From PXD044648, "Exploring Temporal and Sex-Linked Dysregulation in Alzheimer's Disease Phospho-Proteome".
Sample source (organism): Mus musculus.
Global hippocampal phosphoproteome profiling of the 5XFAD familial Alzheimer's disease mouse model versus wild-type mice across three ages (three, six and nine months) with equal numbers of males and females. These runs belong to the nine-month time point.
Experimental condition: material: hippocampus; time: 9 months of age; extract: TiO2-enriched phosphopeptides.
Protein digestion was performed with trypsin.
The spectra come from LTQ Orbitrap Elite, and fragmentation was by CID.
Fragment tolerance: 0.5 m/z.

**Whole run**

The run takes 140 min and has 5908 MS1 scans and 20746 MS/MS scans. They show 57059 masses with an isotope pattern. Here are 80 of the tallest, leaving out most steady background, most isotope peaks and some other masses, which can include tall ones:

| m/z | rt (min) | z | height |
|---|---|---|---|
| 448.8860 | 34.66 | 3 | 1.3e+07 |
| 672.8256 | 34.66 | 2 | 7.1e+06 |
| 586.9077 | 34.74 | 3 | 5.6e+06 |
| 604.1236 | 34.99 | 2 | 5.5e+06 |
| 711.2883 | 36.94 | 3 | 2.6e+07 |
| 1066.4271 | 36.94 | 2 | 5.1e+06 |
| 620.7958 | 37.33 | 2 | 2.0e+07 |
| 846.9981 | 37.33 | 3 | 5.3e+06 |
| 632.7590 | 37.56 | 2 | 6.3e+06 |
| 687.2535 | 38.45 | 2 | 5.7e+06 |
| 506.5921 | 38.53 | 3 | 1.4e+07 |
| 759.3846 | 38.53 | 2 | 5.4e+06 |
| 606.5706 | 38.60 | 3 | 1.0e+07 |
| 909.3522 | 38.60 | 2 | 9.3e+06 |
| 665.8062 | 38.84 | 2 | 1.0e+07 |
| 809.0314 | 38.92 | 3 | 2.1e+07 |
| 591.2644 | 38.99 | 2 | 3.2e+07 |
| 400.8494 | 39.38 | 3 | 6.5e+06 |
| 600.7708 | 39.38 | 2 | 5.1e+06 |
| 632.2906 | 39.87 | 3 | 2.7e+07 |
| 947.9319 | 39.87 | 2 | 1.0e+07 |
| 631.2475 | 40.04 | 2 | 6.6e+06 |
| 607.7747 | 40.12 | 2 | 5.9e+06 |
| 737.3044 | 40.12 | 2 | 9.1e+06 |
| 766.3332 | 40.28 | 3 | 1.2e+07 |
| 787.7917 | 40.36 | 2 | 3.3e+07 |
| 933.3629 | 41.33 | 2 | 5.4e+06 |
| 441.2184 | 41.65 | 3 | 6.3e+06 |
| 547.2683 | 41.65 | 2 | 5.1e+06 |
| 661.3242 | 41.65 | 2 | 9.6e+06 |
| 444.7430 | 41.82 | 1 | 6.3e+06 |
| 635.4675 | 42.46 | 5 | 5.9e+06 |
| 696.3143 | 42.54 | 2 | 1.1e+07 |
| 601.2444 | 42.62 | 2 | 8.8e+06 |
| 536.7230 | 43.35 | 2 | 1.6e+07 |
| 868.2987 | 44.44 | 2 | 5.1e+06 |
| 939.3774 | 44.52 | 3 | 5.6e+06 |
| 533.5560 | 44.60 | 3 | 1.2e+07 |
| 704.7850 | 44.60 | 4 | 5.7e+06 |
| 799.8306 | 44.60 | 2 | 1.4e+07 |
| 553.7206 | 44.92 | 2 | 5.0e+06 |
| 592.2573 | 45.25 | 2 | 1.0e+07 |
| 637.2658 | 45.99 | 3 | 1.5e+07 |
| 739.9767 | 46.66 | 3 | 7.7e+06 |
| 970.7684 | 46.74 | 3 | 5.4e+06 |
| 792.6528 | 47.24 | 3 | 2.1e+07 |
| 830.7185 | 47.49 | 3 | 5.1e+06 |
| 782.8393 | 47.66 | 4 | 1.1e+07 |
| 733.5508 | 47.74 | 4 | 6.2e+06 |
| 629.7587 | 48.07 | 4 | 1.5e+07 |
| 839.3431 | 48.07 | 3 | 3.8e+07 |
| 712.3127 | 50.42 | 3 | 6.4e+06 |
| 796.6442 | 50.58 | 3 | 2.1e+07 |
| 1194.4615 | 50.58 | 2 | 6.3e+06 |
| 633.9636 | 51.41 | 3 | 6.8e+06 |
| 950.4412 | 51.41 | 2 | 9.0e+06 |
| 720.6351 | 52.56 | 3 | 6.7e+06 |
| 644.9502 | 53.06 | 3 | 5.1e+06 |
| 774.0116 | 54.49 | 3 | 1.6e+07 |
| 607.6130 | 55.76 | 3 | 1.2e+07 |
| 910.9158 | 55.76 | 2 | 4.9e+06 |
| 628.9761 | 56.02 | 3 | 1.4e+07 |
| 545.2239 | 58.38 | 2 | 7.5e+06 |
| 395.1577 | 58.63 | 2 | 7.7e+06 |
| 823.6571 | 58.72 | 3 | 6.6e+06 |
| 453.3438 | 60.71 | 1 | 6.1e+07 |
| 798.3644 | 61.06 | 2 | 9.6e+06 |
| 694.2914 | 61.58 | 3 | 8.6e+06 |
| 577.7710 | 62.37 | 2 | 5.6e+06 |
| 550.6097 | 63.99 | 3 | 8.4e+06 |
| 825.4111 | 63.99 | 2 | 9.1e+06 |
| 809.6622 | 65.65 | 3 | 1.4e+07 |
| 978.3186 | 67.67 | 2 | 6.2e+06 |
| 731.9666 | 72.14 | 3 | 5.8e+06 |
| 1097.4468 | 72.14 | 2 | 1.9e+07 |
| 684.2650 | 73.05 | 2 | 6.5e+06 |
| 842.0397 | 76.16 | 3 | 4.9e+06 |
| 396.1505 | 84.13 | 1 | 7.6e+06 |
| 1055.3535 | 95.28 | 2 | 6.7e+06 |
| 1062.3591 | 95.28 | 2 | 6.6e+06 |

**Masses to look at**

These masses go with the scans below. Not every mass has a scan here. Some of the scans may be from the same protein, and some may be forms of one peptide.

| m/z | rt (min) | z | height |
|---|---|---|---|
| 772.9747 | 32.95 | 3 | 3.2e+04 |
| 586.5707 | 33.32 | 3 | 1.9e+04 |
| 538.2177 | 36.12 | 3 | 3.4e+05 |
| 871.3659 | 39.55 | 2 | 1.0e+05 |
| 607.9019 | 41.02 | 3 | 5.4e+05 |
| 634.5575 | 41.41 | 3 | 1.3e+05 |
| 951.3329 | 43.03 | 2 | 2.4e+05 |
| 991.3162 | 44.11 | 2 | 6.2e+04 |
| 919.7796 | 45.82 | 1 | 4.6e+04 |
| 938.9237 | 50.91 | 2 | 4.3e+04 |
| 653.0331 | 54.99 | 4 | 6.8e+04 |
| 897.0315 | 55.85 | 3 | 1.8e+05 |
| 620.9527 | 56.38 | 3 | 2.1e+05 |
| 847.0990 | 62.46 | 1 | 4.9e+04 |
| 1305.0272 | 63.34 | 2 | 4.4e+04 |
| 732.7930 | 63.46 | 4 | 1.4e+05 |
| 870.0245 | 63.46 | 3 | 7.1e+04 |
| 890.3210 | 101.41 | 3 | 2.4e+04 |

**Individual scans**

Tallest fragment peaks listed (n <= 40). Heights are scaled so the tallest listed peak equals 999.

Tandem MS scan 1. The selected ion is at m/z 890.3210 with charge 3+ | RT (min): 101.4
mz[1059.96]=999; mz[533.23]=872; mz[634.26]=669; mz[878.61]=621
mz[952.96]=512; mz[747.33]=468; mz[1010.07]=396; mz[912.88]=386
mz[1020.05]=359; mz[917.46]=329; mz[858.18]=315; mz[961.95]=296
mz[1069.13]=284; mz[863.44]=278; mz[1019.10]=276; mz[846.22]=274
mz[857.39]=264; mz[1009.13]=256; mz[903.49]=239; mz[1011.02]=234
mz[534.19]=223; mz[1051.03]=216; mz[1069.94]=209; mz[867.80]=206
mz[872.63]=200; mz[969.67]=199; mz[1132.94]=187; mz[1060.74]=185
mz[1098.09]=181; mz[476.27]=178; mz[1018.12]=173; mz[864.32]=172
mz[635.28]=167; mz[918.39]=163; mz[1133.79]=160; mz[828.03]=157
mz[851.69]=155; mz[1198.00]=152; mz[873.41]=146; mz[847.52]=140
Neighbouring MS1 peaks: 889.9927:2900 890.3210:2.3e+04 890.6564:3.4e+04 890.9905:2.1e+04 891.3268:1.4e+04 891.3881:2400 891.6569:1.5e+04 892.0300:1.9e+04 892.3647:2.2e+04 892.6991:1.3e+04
Sequence: none found

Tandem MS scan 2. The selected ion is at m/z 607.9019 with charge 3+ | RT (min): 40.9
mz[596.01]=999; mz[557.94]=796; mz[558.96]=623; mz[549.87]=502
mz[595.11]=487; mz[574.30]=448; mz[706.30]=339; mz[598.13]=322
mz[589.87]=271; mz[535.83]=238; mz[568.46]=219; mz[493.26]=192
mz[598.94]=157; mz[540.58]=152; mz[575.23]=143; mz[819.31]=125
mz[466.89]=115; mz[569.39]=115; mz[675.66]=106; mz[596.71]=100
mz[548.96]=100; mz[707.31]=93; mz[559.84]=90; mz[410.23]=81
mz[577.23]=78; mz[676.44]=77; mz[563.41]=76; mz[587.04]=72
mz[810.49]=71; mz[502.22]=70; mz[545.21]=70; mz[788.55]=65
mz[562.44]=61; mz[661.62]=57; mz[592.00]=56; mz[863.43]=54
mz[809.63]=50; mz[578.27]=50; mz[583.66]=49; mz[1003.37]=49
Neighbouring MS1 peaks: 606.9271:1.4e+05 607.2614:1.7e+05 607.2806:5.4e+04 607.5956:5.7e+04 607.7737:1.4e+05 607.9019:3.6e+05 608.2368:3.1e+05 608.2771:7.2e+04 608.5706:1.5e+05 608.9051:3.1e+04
Sequence: ESS(ph)DSTNTTIEDEDAK
How sure: very weak
Next best: ES(ph)SDSTNTTIEDEDAK - very weak; ESSDS(ph)TNTTIEDEDAK - very weak
From: Calcium/calmodulin-dependent protein kinase type II subunit beta (Camk2b, P28652)
Peak annotations (top candidate): 549.87 = b10-H2O++ | 574.30 = b11-H3PO4++ | 706.30 = y6 | 568.46 = y10++ | 493.26 = b9-H2O++ | 819.31 = y7 | 707.31 = y6 13C | 410.23 = y7++ | 577.23 = y5 | 1003.37 = b9

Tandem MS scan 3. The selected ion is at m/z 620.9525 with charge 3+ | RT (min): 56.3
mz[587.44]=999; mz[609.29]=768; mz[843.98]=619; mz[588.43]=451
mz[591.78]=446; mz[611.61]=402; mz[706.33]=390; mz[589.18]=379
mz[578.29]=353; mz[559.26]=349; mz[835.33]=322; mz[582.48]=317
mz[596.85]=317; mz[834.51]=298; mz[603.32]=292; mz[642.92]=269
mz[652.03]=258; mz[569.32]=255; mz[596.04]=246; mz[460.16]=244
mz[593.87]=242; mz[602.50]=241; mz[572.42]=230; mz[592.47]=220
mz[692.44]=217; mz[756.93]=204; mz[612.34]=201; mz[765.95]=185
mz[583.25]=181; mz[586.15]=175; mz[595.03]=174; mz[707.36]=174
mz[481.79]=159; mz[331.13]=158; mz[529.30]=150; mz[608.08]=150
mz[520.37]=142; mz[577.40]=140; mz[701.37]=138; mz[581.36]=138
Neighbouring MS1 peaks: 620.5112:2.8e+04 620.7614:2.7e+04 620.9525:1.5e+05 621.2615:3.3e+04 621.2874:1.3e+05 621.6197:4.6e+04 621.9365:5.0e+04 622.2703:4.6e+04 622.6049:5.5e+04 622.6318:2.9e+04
Sequence: RTS(ph)MGGTQQQFVEGVR
How sure: weak
Next best: RTSMGGT(ph)QQQFVEGVR - very weak; RT(ph)SMGGTQQQFVEGVR - very weak
From: Catenin beta-1 (Ctnnb1, Q02248)
Peak annotations (top candidate): 843.98 = b15++ | 706.33 = y6 | 578.29 = b10++ | 559.26 = y5 | 834.51 = y7 | 642.92 = b11-H2O++ | 569.32 = b10-H2O++ | 460.16 = y4 | 692.44 = b12-H2O++ | 756.93 = b13-H2O++ | 765.95 = b13++ | 707.36 = y6 13C | 481.79 = y8++ | 331.13 = y3 | 529.30 = b10-H3PO4++ | 701.37 = b12++

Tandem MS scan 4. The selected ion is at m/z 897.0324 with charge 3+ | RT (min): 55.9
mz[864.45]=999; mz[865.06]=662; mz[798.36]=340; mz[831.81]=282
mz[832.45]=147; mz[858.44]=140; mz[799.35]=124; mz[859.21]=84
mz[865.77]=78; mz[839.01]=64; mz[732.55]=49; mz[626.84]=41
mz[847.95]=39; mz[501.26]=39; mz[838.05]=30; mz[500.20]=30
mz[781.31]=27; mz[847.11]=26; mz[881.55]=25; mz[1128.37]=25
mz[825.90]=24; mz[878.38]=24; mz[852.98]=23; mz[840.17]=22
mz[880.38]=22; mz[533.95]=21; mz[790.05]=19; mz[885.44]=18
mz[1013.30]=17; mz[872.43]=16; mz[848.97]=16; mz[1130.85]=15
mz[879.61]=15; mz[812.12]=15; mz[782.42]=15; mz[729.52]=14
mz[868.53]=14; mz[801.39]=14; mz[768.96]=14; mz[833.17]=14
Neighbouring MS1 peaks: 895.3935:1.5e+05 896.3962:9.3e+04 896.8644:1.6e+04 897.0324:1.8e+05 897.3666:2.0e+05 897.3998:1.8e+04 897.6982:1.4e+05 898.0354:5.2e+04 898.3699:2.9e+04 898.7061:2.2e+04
Sequence: TGES(ph)ARSEDDAAS(ph)GEHDIQIEGVR
How sure: very weak
Next best: T(ph)GESARSEDDAAS(ph)GEHDIQIEGVR - very weak; TGESARS(ph)EDDAAS(ph)GEHDIQIEGVR - very weak
From: Synaptic vesicle 2-related protein (Svop, Q8BFT9)
Peak annotations (top candidate): 864.45 = p-H3PO4+++ | 831.81 = b16-H3PO4++ | 732.55 = y14-H3PO4++ | 781.31 = y14++ | 1128.37 = b10 | 880.38 = b8-H2O | 533.95 = y9++

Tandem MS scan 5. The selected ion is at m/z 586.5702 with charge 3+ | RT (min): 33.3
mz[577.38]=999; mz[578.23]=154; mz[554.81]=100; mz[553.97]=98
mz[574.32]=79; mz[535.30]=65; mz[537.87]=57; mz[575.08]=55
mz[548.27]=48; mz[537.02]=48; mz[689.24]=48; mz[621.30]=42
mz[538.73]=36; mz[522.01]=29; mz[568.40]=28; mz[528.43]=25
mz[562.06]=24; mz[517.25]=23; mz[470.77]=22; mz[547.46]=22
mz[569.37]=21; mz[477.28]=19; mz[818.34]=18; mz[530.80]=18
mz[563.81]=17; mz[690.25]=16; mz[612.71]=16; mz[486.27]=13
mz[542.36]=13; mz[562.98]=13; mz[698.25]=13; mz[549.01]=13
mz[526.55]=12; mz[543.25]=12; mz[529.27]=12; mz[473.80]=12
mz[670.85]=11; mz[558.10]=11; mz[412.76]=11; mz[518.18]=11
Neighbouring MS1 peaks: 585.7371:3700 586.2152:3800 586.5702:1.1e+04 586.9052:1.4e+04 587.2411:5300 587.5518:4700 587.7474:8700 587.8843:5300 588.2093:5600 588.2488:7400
Sequence: RSS(ph)SAENQEGDPGTDK
How sure: very weak
Next best: RS(ph)SSAENQEGDPGTDK - very weak; RSSS(ph)AENQEGDPGTDK - very weak
From: Histone-lysine N-methyltransferase NSD2 (Nsd2, Q8BVE8)
Peak annotations (top candidate): 554.81 = b10-H2O++ | 553.97 = p-H3PO4+++ | 535.30 = b9++ | 517.25 = y5 | 470.77 = b8++ | 518.18 = y5 13C

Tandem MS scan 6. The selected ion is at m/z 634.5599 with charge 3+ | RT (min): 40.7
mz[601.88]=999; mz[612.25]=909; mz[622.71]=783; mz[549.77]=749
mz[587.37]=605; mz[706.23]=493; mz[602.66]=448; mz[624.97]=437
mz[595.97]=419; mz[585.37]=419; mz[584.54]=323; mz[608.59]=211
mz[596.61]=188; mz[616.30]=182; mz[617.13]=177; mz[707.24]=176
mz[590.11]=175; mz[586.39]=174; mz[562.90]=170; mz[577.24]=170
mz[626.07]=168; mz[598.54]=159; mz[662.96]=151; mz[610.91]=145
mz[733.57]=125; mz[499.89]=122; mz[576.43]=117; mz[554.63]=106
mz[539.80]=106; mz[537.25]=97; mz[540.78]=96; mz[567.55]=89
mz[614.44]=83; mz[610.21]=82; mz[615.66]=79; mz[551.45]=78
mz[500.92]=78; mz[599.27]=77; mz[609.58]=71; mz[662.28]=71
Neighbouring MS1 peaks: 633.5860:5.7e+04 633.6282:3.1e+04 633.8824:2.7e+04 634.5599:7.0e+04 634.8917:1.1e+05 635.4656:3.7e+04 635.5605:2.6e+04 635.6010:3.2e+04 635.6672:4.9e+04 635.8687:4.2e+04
Sequence: ESS(ph)DSTNTT(ph)IEDEDAK
How sure: very weak
Next best: ES(ph)SDSTNTT(ph)IEDEDAK - very weak; ESSDS(ph)TNTT(ph)IEDEDAK - very weak; ESS(ph)DSTNT(ph)TIEDEDAK - very weak
From: Calcium/calmodulin-dependent protein kinase type II subunit beta (Camk2b, P28652), if the peptide is right
Peak annotations (top candidate): 601.88 = p-H3PO4+++ | 549.77 = b10-H3PO4++ | 706.23 = y6 | 608.59 = y10++ | 707.24 = y6 13C | 577.24 = y5 | 614.44 = b11-H3PO4++ | 551.45 = y9++

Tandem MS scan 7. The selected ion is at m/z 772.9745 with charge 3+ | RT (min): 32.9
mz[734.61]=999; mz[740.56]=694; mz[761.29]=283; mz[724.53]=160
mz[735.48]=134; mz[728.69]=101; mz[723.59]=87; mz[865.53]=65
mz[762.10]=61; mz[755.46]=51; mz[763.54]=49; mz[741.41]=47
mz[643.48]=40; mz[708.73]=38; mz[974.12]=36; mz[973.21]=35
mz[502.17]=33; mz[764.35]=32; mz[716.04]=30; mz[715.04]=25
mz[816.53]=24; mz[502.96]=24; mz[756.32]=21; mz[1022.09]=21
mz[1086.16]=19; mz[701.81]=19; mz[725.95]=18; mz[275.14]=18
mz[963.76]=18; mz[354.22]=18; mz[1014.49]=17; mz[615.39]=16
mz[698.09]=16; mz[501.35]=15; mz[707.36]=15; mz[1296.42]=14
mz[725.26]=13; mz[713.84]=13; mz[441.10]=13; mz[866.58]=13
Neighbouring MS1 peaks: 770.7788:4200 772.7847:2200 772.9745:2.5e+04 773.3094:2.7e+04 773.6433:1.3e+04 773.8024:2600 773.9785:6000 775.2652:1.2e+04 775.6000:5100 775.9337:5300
Sequence: ENQSEGKGSDS(ph)DSEGDNPEKK
How sure: weak
Next best: ENQSEGKGS(ph)DSDSEGDNPEKK - very weak; ENQSEGKGSDSDS(ph)EGDNPEKK - very weak; ENQS(ph)EGKGSDSDSEGDNPEKK - very weak
From: Vacuolar protein sorting-associated protein 4A (Vps4a, Q8VEJ9)
Peak annotations (top candidate): 740.56 = p-H3PO4+++ | 865.53 = y16++ | 755.46 = b7-H2O | 502.17 = y9++ | 816.53 = y16-H3PO4++ | 1022.09 = b19++

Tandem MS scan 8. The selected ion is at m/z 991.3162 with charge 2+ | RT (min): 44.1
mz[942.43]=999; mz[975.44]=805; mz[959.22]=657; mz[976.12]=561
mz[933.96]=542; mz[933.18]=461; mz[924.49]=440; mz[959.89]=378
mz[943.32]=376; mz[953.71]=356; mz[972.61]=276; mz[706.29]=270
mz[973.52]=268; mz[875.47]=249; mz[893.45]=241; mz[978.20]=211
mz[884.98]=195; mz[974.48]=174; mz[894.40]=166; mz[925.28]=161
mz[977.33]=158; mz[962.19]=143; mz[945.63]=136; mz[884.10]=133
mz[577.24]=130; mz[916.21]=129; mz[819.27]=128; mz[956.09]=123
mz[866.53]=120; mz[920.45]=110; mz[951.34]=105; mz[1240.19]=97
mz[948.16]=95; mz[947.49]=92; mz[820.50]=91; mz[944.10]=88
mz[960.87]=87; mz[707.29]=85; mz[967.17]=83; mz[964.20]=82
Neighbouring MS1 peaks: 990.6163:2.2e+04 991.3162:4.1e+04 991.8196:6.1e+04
Sequence: ES(ph)S(ph)DS(ph)TNTTIEDEDAK
How sure: very weak
Next best: ES(ph)SDS(ph)T(ph)NTTIEDEDAK - very weak; ES(ph)S(ph)DST(ph)NTTIEDEDAK - very weak; ESS(ph)DS(ph)T(ph)NTTIEDEDAK - very weak
From: Calcium/calmodulin-dependent protein kinase type II subunit beta (Camk2b, P28652), if the peptide is right
Peak annotations (top candidate): 942.43 = p-H3PO4++ | 933.18 = a7 | 706.29 = y6 | 577.24 = y5 | 819.27 = y7 or a6 | 920.45 = y8 | 707.29 = y6 13C | 964.20 = b8-H3PO4

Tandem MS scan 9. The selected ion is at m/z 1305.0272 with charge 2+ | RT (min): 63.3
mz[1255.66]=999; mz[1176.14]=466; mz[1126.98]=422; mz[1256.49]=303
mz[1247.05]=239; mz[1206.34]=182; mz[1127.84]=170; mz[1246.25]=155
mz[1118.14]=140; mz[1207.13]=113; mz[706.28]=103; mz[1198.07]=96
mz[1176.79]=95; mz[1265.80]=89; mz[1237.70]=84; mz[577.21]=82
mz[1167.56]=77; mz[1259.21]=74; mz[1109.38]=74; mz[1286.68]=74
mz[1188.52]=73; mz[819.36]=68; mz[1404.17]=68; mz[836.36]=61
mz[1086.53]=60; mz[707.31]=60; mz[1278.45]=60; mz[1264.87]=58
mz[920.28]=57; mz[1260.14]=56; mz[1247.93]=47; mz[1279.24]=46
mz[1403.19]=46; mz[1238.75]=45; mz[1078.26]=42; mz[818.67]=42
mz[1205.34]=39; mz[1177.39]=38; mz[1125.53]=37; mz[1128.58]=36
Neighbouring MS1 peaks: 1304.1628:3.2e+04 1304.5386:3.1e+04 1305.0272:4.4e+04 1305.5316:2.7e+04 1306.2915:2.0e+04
Sequence: GSLPPAALESS(ph)DS(ph)TNTTIEDEDAK selected as M+1
How sure: very weak
Next best: GSLPPAALES(ph)SDS(ph)TNTTIEDEDAK selected as M+1 - very weak; GSLPPAALESS(ph)DST(ph)NTTIEDEDAK selected as M+1 - very weak; GSLPPAALES(ph)S(ph)DSTNTTIEDEDAK selected as M+1 - very weak
From: a variant or close relative of Calcium/calmodulin-dependent protein kinase type II subunit beta (Camk2b, P28652), if the peptide is right
Peak annotations (top candidate): 1255.66 = p-H3PO4++ | 1176.14 = y21++ | 1126.98 = y21-H3PO4++ | 706.28 = y6 | 577.21 = y5 | 819.36 = y7 | 836.36 = b9 | 920.28 = y8 | 1205.34 = b12

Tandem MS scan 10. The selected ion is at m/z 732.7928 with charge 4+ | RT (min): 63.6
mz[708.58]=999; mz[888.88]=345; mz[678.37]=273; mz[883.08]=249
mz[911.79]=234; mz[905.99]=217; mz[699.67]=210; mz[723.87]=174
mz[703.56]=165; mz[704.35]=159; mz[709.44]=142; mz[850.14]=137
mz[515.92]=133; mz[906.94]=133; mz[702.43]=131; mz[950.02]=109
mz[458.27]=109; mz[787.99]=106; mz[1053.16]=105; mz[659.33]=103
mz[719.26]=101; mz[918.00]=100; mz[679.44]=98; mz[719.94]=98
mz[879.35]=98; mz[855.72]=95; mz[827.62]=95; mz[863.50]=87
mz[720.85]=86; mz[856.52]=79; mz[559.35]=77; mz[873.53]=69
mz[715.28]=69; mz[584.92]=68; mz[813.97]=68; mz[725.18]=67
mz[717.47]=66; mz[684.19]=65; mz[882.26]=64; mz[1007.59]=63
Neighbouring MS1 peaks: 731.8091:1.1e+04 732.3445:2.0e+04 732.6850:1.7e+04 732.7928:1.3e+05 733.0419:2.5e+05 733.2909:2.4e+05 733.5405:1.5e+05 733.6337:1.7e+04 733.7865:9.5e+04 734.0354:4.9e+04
Sequence: IGHHS(ph)TSDDSSAYRS(ph)VDEVNYWDK
How sure: very weak
Next best: IGHHSTS(ph)DDSSAYRS(ph)VDEVNYWDK - very weak; IGHHS(ph)TSDDSS(ph)AYRSVDEVNYWDK - very weak; IGHHST(ph)SDDSSAYRS(ph)VDEVNYWDK - very weak
From: 2-oxoisovalerate dehydrogenase subunit alpha, mitochondrial (Bckdha, P50136), if the peptide is right
Peak annotations (top candidate): 708.58 = p-H3PO4++++ | 515.92 = b9++ | 702.43 = b7-H3PO4 or b18+++ | 950.02 = y15++ | 458.27 = b8++ | 1053.16 = b18++ | 719.94 = b13++ | 827.62 = y12++ | 559.35 = b10++ | 813.97 = y13-H3PO4++ | 725.18 = y5 | 882.26 = b16-H3PO4++ | 1007.59 = y16++

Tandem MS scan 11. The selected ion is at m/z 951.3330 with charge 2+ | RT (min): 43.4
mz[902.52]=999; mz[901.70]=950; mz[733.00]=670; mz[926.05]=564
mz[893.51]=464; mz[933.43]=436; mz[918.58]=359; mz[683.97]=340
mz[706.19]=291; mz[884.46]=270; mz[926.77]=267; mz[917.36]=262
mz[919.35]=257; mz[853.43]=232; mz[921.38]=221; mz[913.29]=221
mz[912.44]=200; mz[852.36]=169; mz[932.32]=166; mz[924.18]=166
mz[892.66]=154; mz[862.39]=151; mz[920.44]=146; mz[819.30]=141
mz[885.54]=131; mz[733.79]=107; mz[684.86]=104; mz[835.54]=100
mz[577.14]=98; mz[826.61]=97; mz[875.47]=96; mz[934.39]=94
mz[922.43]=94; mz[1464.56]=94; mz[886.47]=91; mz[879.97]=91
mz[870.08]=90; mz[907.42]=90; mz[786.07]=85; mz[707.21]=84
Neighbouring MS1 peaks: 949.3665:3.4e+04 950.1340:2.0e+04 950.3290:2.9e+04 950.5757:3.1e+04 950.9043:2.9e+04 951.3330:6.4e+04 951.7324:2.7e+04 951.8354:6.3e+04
Sequence: ES(ph)SDS(ph)TNTTIEDEDAK
How sure: very weak
Next best: ESS(ph)DS(ph)TNTTIEDEDAK - very weak; ES(ph)SDST(ph)NTTIEDEDAK - very weak; ESS(ph)DST(ph)NTTIEDEDAK - very weak
From: Calcium/calmodulin-dependent protein kinase type II subunit beta (Camk2b, P28652), if the peptide is right
Peak annotations (top candidate): 902.52 = p-H3PO4++ | 706.19 = y6 | 819.30 = y7 | 577.14 = y5 | 707.21 = y6 13C

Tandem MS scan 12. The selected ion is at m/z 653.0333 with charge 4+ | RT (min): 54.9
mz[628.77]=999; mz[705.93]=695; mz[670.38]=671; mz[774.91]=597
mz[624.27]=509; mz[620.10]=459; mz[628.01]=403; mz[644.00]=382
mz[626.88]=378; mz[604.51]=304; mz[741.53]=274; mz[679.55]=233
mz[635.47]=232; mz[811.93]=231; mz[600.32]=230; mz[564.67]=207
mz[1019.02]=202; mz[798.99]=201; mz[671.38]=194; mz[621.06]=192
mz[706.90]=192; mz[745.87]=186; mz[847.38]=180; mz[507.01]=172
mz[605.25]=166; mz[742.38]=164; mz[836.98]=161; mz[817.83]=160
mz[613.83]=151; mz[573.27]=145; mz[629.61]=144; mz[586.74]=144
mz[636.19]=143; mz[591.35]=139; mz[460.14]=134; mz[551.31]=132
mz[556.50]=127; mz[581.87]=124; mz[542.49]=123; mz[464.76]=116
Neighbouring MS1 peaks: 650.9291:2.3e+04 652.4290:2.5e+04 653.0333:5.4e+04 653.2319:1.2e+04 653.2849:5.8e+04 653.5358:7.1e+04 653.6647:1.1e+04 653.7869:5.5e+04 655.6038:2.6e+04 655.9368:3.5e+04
Sequence: TGES(ph)ARSEDDAASGEHDIQIEGVR
How sure: weak
Next best: TGESARS(ph)EDDAASGEHDIQIEGVR - weak; T(ph)GESARSEDDAASGEHDIQIEGVR - very weak
From: Synaptic vesicle 2-related protein (Svop, Q8BFT9)
Peak annotations (top candidate): 628.77 = p-H3PO4++++ | 705.93 = y13++ | 670.38 = y12++ | 774.91 = y21+++ | 626.88 = y11++ or b12-H2O++ | 604.51 = b18-H3PO4+++ | 741.53 = y14++ | 679.55 = b13++ or b19+++ | 600.32 = b11++ | 564.67 = b10++ | 1019.02 = b19++ | 798.99 = y15++ | 836.98 = y23+++ | 573.27 = y5 | 586.74 = b12-H3PO4++ | 636.19 = b12++ | 460.14 = y4 | 551.31 = b11-H3PO4++

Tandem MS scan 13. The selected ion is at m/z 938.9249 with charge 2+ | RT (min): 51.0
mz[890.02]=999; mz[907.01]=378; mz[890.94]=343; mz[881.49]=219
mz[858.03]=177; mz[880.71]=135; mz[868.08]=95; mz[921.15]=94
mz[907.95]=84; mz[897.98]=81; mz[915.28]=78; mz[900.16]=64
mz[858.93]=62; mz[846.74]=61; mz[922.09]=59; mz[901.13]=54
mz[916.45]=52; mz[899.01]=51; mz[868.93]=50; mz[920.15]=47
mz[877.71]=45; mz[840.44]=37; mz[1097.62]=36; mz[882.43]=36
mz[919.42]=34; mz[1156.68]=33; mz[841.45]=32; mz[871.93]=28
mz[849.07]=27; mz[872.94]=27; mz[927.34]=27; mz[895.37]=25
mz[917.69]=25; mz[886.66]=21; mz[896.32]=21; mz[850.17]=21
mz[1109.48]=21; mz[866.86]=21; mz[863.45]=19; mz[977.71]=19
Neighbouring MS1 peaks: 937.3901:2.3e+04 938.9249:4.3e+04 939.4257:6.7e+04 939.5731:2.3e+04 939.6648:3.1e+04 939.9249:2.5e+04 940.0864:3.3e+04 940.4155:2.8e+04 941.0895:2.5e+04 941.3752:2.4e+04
Sequence: RTS(ph)M(ox)GGTQQQFVEGVR
How sure: very weak
Next best: RTSM(ox)GGT(ph)QQQFVEGVR - very weak; RT(ph)SM(ox)GGTQQQFVEGVR - very weak; SGEGKSGLFSS(ph)NEWRR - very weak
From: Catenin beta-1 (Ctnnb1, Q02248), if the peptide is right
Peak annotations (top candidate): 890.02 = p-H3PO4++ | 915.28 = b8 | 916.45 = b8 13C

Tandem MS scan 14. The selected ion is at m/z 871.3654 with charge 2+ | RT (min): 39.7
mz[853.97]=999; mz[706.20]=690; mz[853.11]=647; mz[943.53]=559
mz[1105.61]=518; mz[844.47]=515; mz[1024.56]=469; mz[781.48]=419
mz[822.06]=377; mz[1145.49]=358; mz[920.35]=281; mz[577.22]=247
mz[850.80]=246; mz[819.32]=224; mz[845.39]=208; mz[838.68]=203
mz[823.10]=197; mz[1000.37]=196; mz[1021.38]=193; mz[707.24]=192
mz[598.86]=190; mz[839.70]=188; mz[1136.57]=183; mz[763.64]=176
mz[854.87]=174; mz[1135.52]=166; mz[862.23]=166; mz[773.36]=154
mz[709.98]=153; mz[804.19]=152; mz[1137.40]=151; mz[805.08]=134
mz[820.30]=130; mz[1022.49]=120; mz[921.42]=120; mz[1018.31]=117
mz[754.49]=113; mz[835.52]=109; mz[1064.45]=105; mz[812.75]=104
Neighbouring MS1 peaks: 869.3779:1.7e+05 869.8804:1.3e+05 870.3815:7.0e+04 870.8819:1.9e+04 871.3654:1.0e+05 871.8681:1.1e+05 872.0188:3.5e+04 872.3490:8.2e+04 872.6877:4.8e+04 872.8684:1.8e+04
Sequence: ESSDSTNTTIEDEDAK
How sure: strong
From: Calcium/calmodulin-dependent protein kinase type II subunit beta (Camk2b, P28652)
Peak annotations: 706.20 = y6 | 920.35 = y8 | 577.22 = y5 | 819.32 = y7 | 1021.38 = y9 | 707.24 = y6 13C | 1135.52 = y10 | 862.23 = p-H2O++ | 804.19 = b8-H2O | 820.30 = y7 13C | 1022.49 = y9 13C | 921.42 = y8 13C | 1018.31 = b10-H2O

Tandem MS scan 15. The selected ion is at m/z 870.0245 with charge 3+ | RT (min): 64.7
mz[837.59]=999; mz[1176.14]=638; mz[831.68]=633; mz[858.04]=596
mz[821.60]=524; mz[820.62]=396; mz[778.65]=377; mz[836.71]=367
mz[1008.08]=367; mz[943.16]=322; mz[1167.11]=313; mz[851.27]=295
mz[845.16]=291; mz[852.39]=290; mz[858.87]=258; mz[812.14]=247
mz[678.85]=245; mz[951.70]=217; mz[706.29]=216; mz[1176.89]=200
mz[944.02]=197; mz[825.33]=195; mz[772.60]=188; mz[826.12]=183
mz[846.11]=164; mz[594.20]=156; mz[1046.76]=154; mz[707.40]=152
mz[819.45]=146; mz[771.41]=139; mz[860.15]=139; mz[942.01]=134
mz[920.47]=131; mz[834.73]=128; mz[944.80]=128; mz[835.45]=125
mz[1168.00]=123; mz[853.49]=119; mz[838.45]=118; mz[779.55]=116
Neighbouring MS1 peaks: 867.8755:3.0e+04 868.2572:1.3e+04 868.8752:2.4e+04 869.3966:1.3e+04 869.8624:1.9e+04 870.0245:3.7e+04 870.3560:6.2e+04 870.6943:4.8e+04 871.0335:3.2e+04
Sequence: GSLPPAALES(ph)SDS(ph)TNTTIEDEDAK
How sure: very weak
Next best: GSLPPAALESS(ph)DS(ph)TNTTIEDEDAK - very weak; GSLPPAALES(ph)S(ph)DSTNTTIEDEDAK - very weak; GSLPPAALES(ph)SDST(ph)NTTIEDEDAK - very weak
From: a variant or close relative of Calcium/calmodulin-dependent protein kinase type II subunit beta (Camk2b, P28652), if the peptide is right
Peak annotations (top candidate): 837.59 = p-H3PO4+++ | 1176.14 = y21++ | 1008.08 = y17++ | 943.16 = b18-H2O++ | 845.16 = b16++ | 951.70 = y16++ or b18++ | 706.29 = y6 | 594.20 = b7 or b12-H2O++ | 819.45 = y7 | 920.47 = y8

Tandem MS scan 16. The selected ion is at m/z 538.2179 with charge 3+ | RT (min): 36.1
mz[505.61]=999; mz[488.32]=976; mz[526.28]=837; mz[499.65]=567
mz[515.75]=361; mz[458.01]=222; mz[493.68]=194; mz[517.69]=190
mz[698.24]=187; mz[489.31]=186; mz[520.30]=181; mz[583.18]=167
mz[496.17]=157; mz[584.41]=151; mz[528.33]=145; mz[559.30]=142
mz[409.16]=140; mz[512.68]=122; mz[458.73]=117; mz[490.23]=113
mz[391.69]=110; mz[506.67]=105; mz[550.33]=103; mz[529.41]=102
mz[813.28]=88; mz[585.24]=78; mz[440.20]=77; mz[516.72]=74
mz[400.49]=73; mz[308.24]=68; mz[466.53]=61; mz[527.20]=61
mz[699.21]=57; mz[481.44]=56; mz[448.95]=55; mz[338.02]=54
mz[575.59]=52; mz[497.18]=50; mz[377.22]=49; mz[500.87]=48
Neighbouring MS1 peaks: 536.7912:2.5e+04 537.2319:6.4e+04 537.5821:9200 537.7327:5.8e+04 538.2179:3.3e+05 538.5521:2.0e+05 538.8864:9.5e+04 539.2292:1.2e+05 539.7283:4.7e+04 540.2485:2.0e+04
Sequence: IGHHS(ph)TSDDSSAYR
How sure: weak
Next best: IGHHSTS(ph)DDSSAYR - very weak; IGHHST(ph)SDDSSAYR - very weak
From: 2-oxoisovalerate dehydrogenase subunit alpha, mitochondrial (Bckdha, P50136)
Peak annotations (top candidate): 505.61 = p-H3PO4+++ | 515.75 = b9++ | 458.01 = b8++ | 698.24 = y6 | 583.18 = y5 | 496.17 = y4 | 559.30 = b10++ | 409.16 = y3 | 391.69 = b7-H2O++ | 550.33 = b10-H2O++ | 813.28 = y7 | 466.53 = b9-H3PO4++ | 699.21 = y6 13C | 497.18 = y4 13C

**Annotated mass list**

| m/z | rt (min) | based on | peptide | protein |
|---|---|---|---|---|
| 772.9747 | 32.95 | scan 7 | ENQSEGKGSDS(ph)DSEGDNPEKK (site uncertain) | Vps4a |
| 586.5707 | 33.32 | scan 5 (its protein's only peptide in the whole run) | RSS(ph)SAENQEGDPGTDK (site uncertain) | Nsd2 (rests on one peptide) |
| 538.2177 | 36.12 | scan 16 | IGHHS(ph)TSDDSSAYR (site uncertain) | Bckdha |
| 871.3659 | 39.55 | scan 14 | ESSDSTNTTIEDEDAK | Camk2b |
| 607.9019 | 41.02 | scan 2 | ESS(ph)DSTNTTIEDEDAK (site uncertain) | Camk2b |
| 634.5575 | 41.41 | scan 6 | ESS(ph)DSTNTT(ph)IEDEDAK (only a guess) | Camk2b, if the peptide is right |
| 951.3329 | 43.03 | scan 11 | ES(ph)SDS(ph)TNTTIEDEDAK (only a guess) | Camk2b, if the peptide is right |
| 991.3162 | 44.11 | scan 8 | ES(ph)S(ph)DS(ph)TNTTIEDEDAK (only a guess) | Camk2b, if the peptide is right |
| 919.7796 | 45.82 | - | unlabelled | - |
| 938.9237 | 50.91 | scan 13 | RTS(ph)M(ox)GGTQQQFVEGVR (only a guess) | Ctnnb1, if the peptide is right |
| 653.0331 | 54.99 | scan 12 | TGES(ph)ARSEDDAASGEHDIQIEGVR (site uncertain) | Svop |
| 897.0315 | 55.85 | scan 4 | TGES(ph)ARSEDDAAS(ph)GEHDIQIEGVR (site uncertain) | Svop |
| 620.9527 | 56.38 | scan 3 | RTS(ph)MGGTQQQFVEGVR (site uncertain) | Ctnnb1 |
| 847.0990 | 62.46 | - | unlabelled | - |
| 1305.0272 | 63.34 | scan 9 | GSLPPAALESS(ph)DS(ph)TNTTIEDEDAK selected as M+1 (only a guess) | a variant or close relative of Camk2b, if the peptide is right |
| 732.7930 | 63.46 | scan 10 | IGHHS(ph)TSDDSSAYRS(ph)VDEVNYWDK (only a guess) | Bckdha, if the peptide is right |
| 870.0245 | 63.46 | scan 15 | GSLPPAALES(ph)SDS(ph)TNTTIEDEDAK (only a guess) | a variant or close relative of Camk2b, if the peptide is right |
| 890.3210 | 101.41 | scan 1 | unlabelled | - |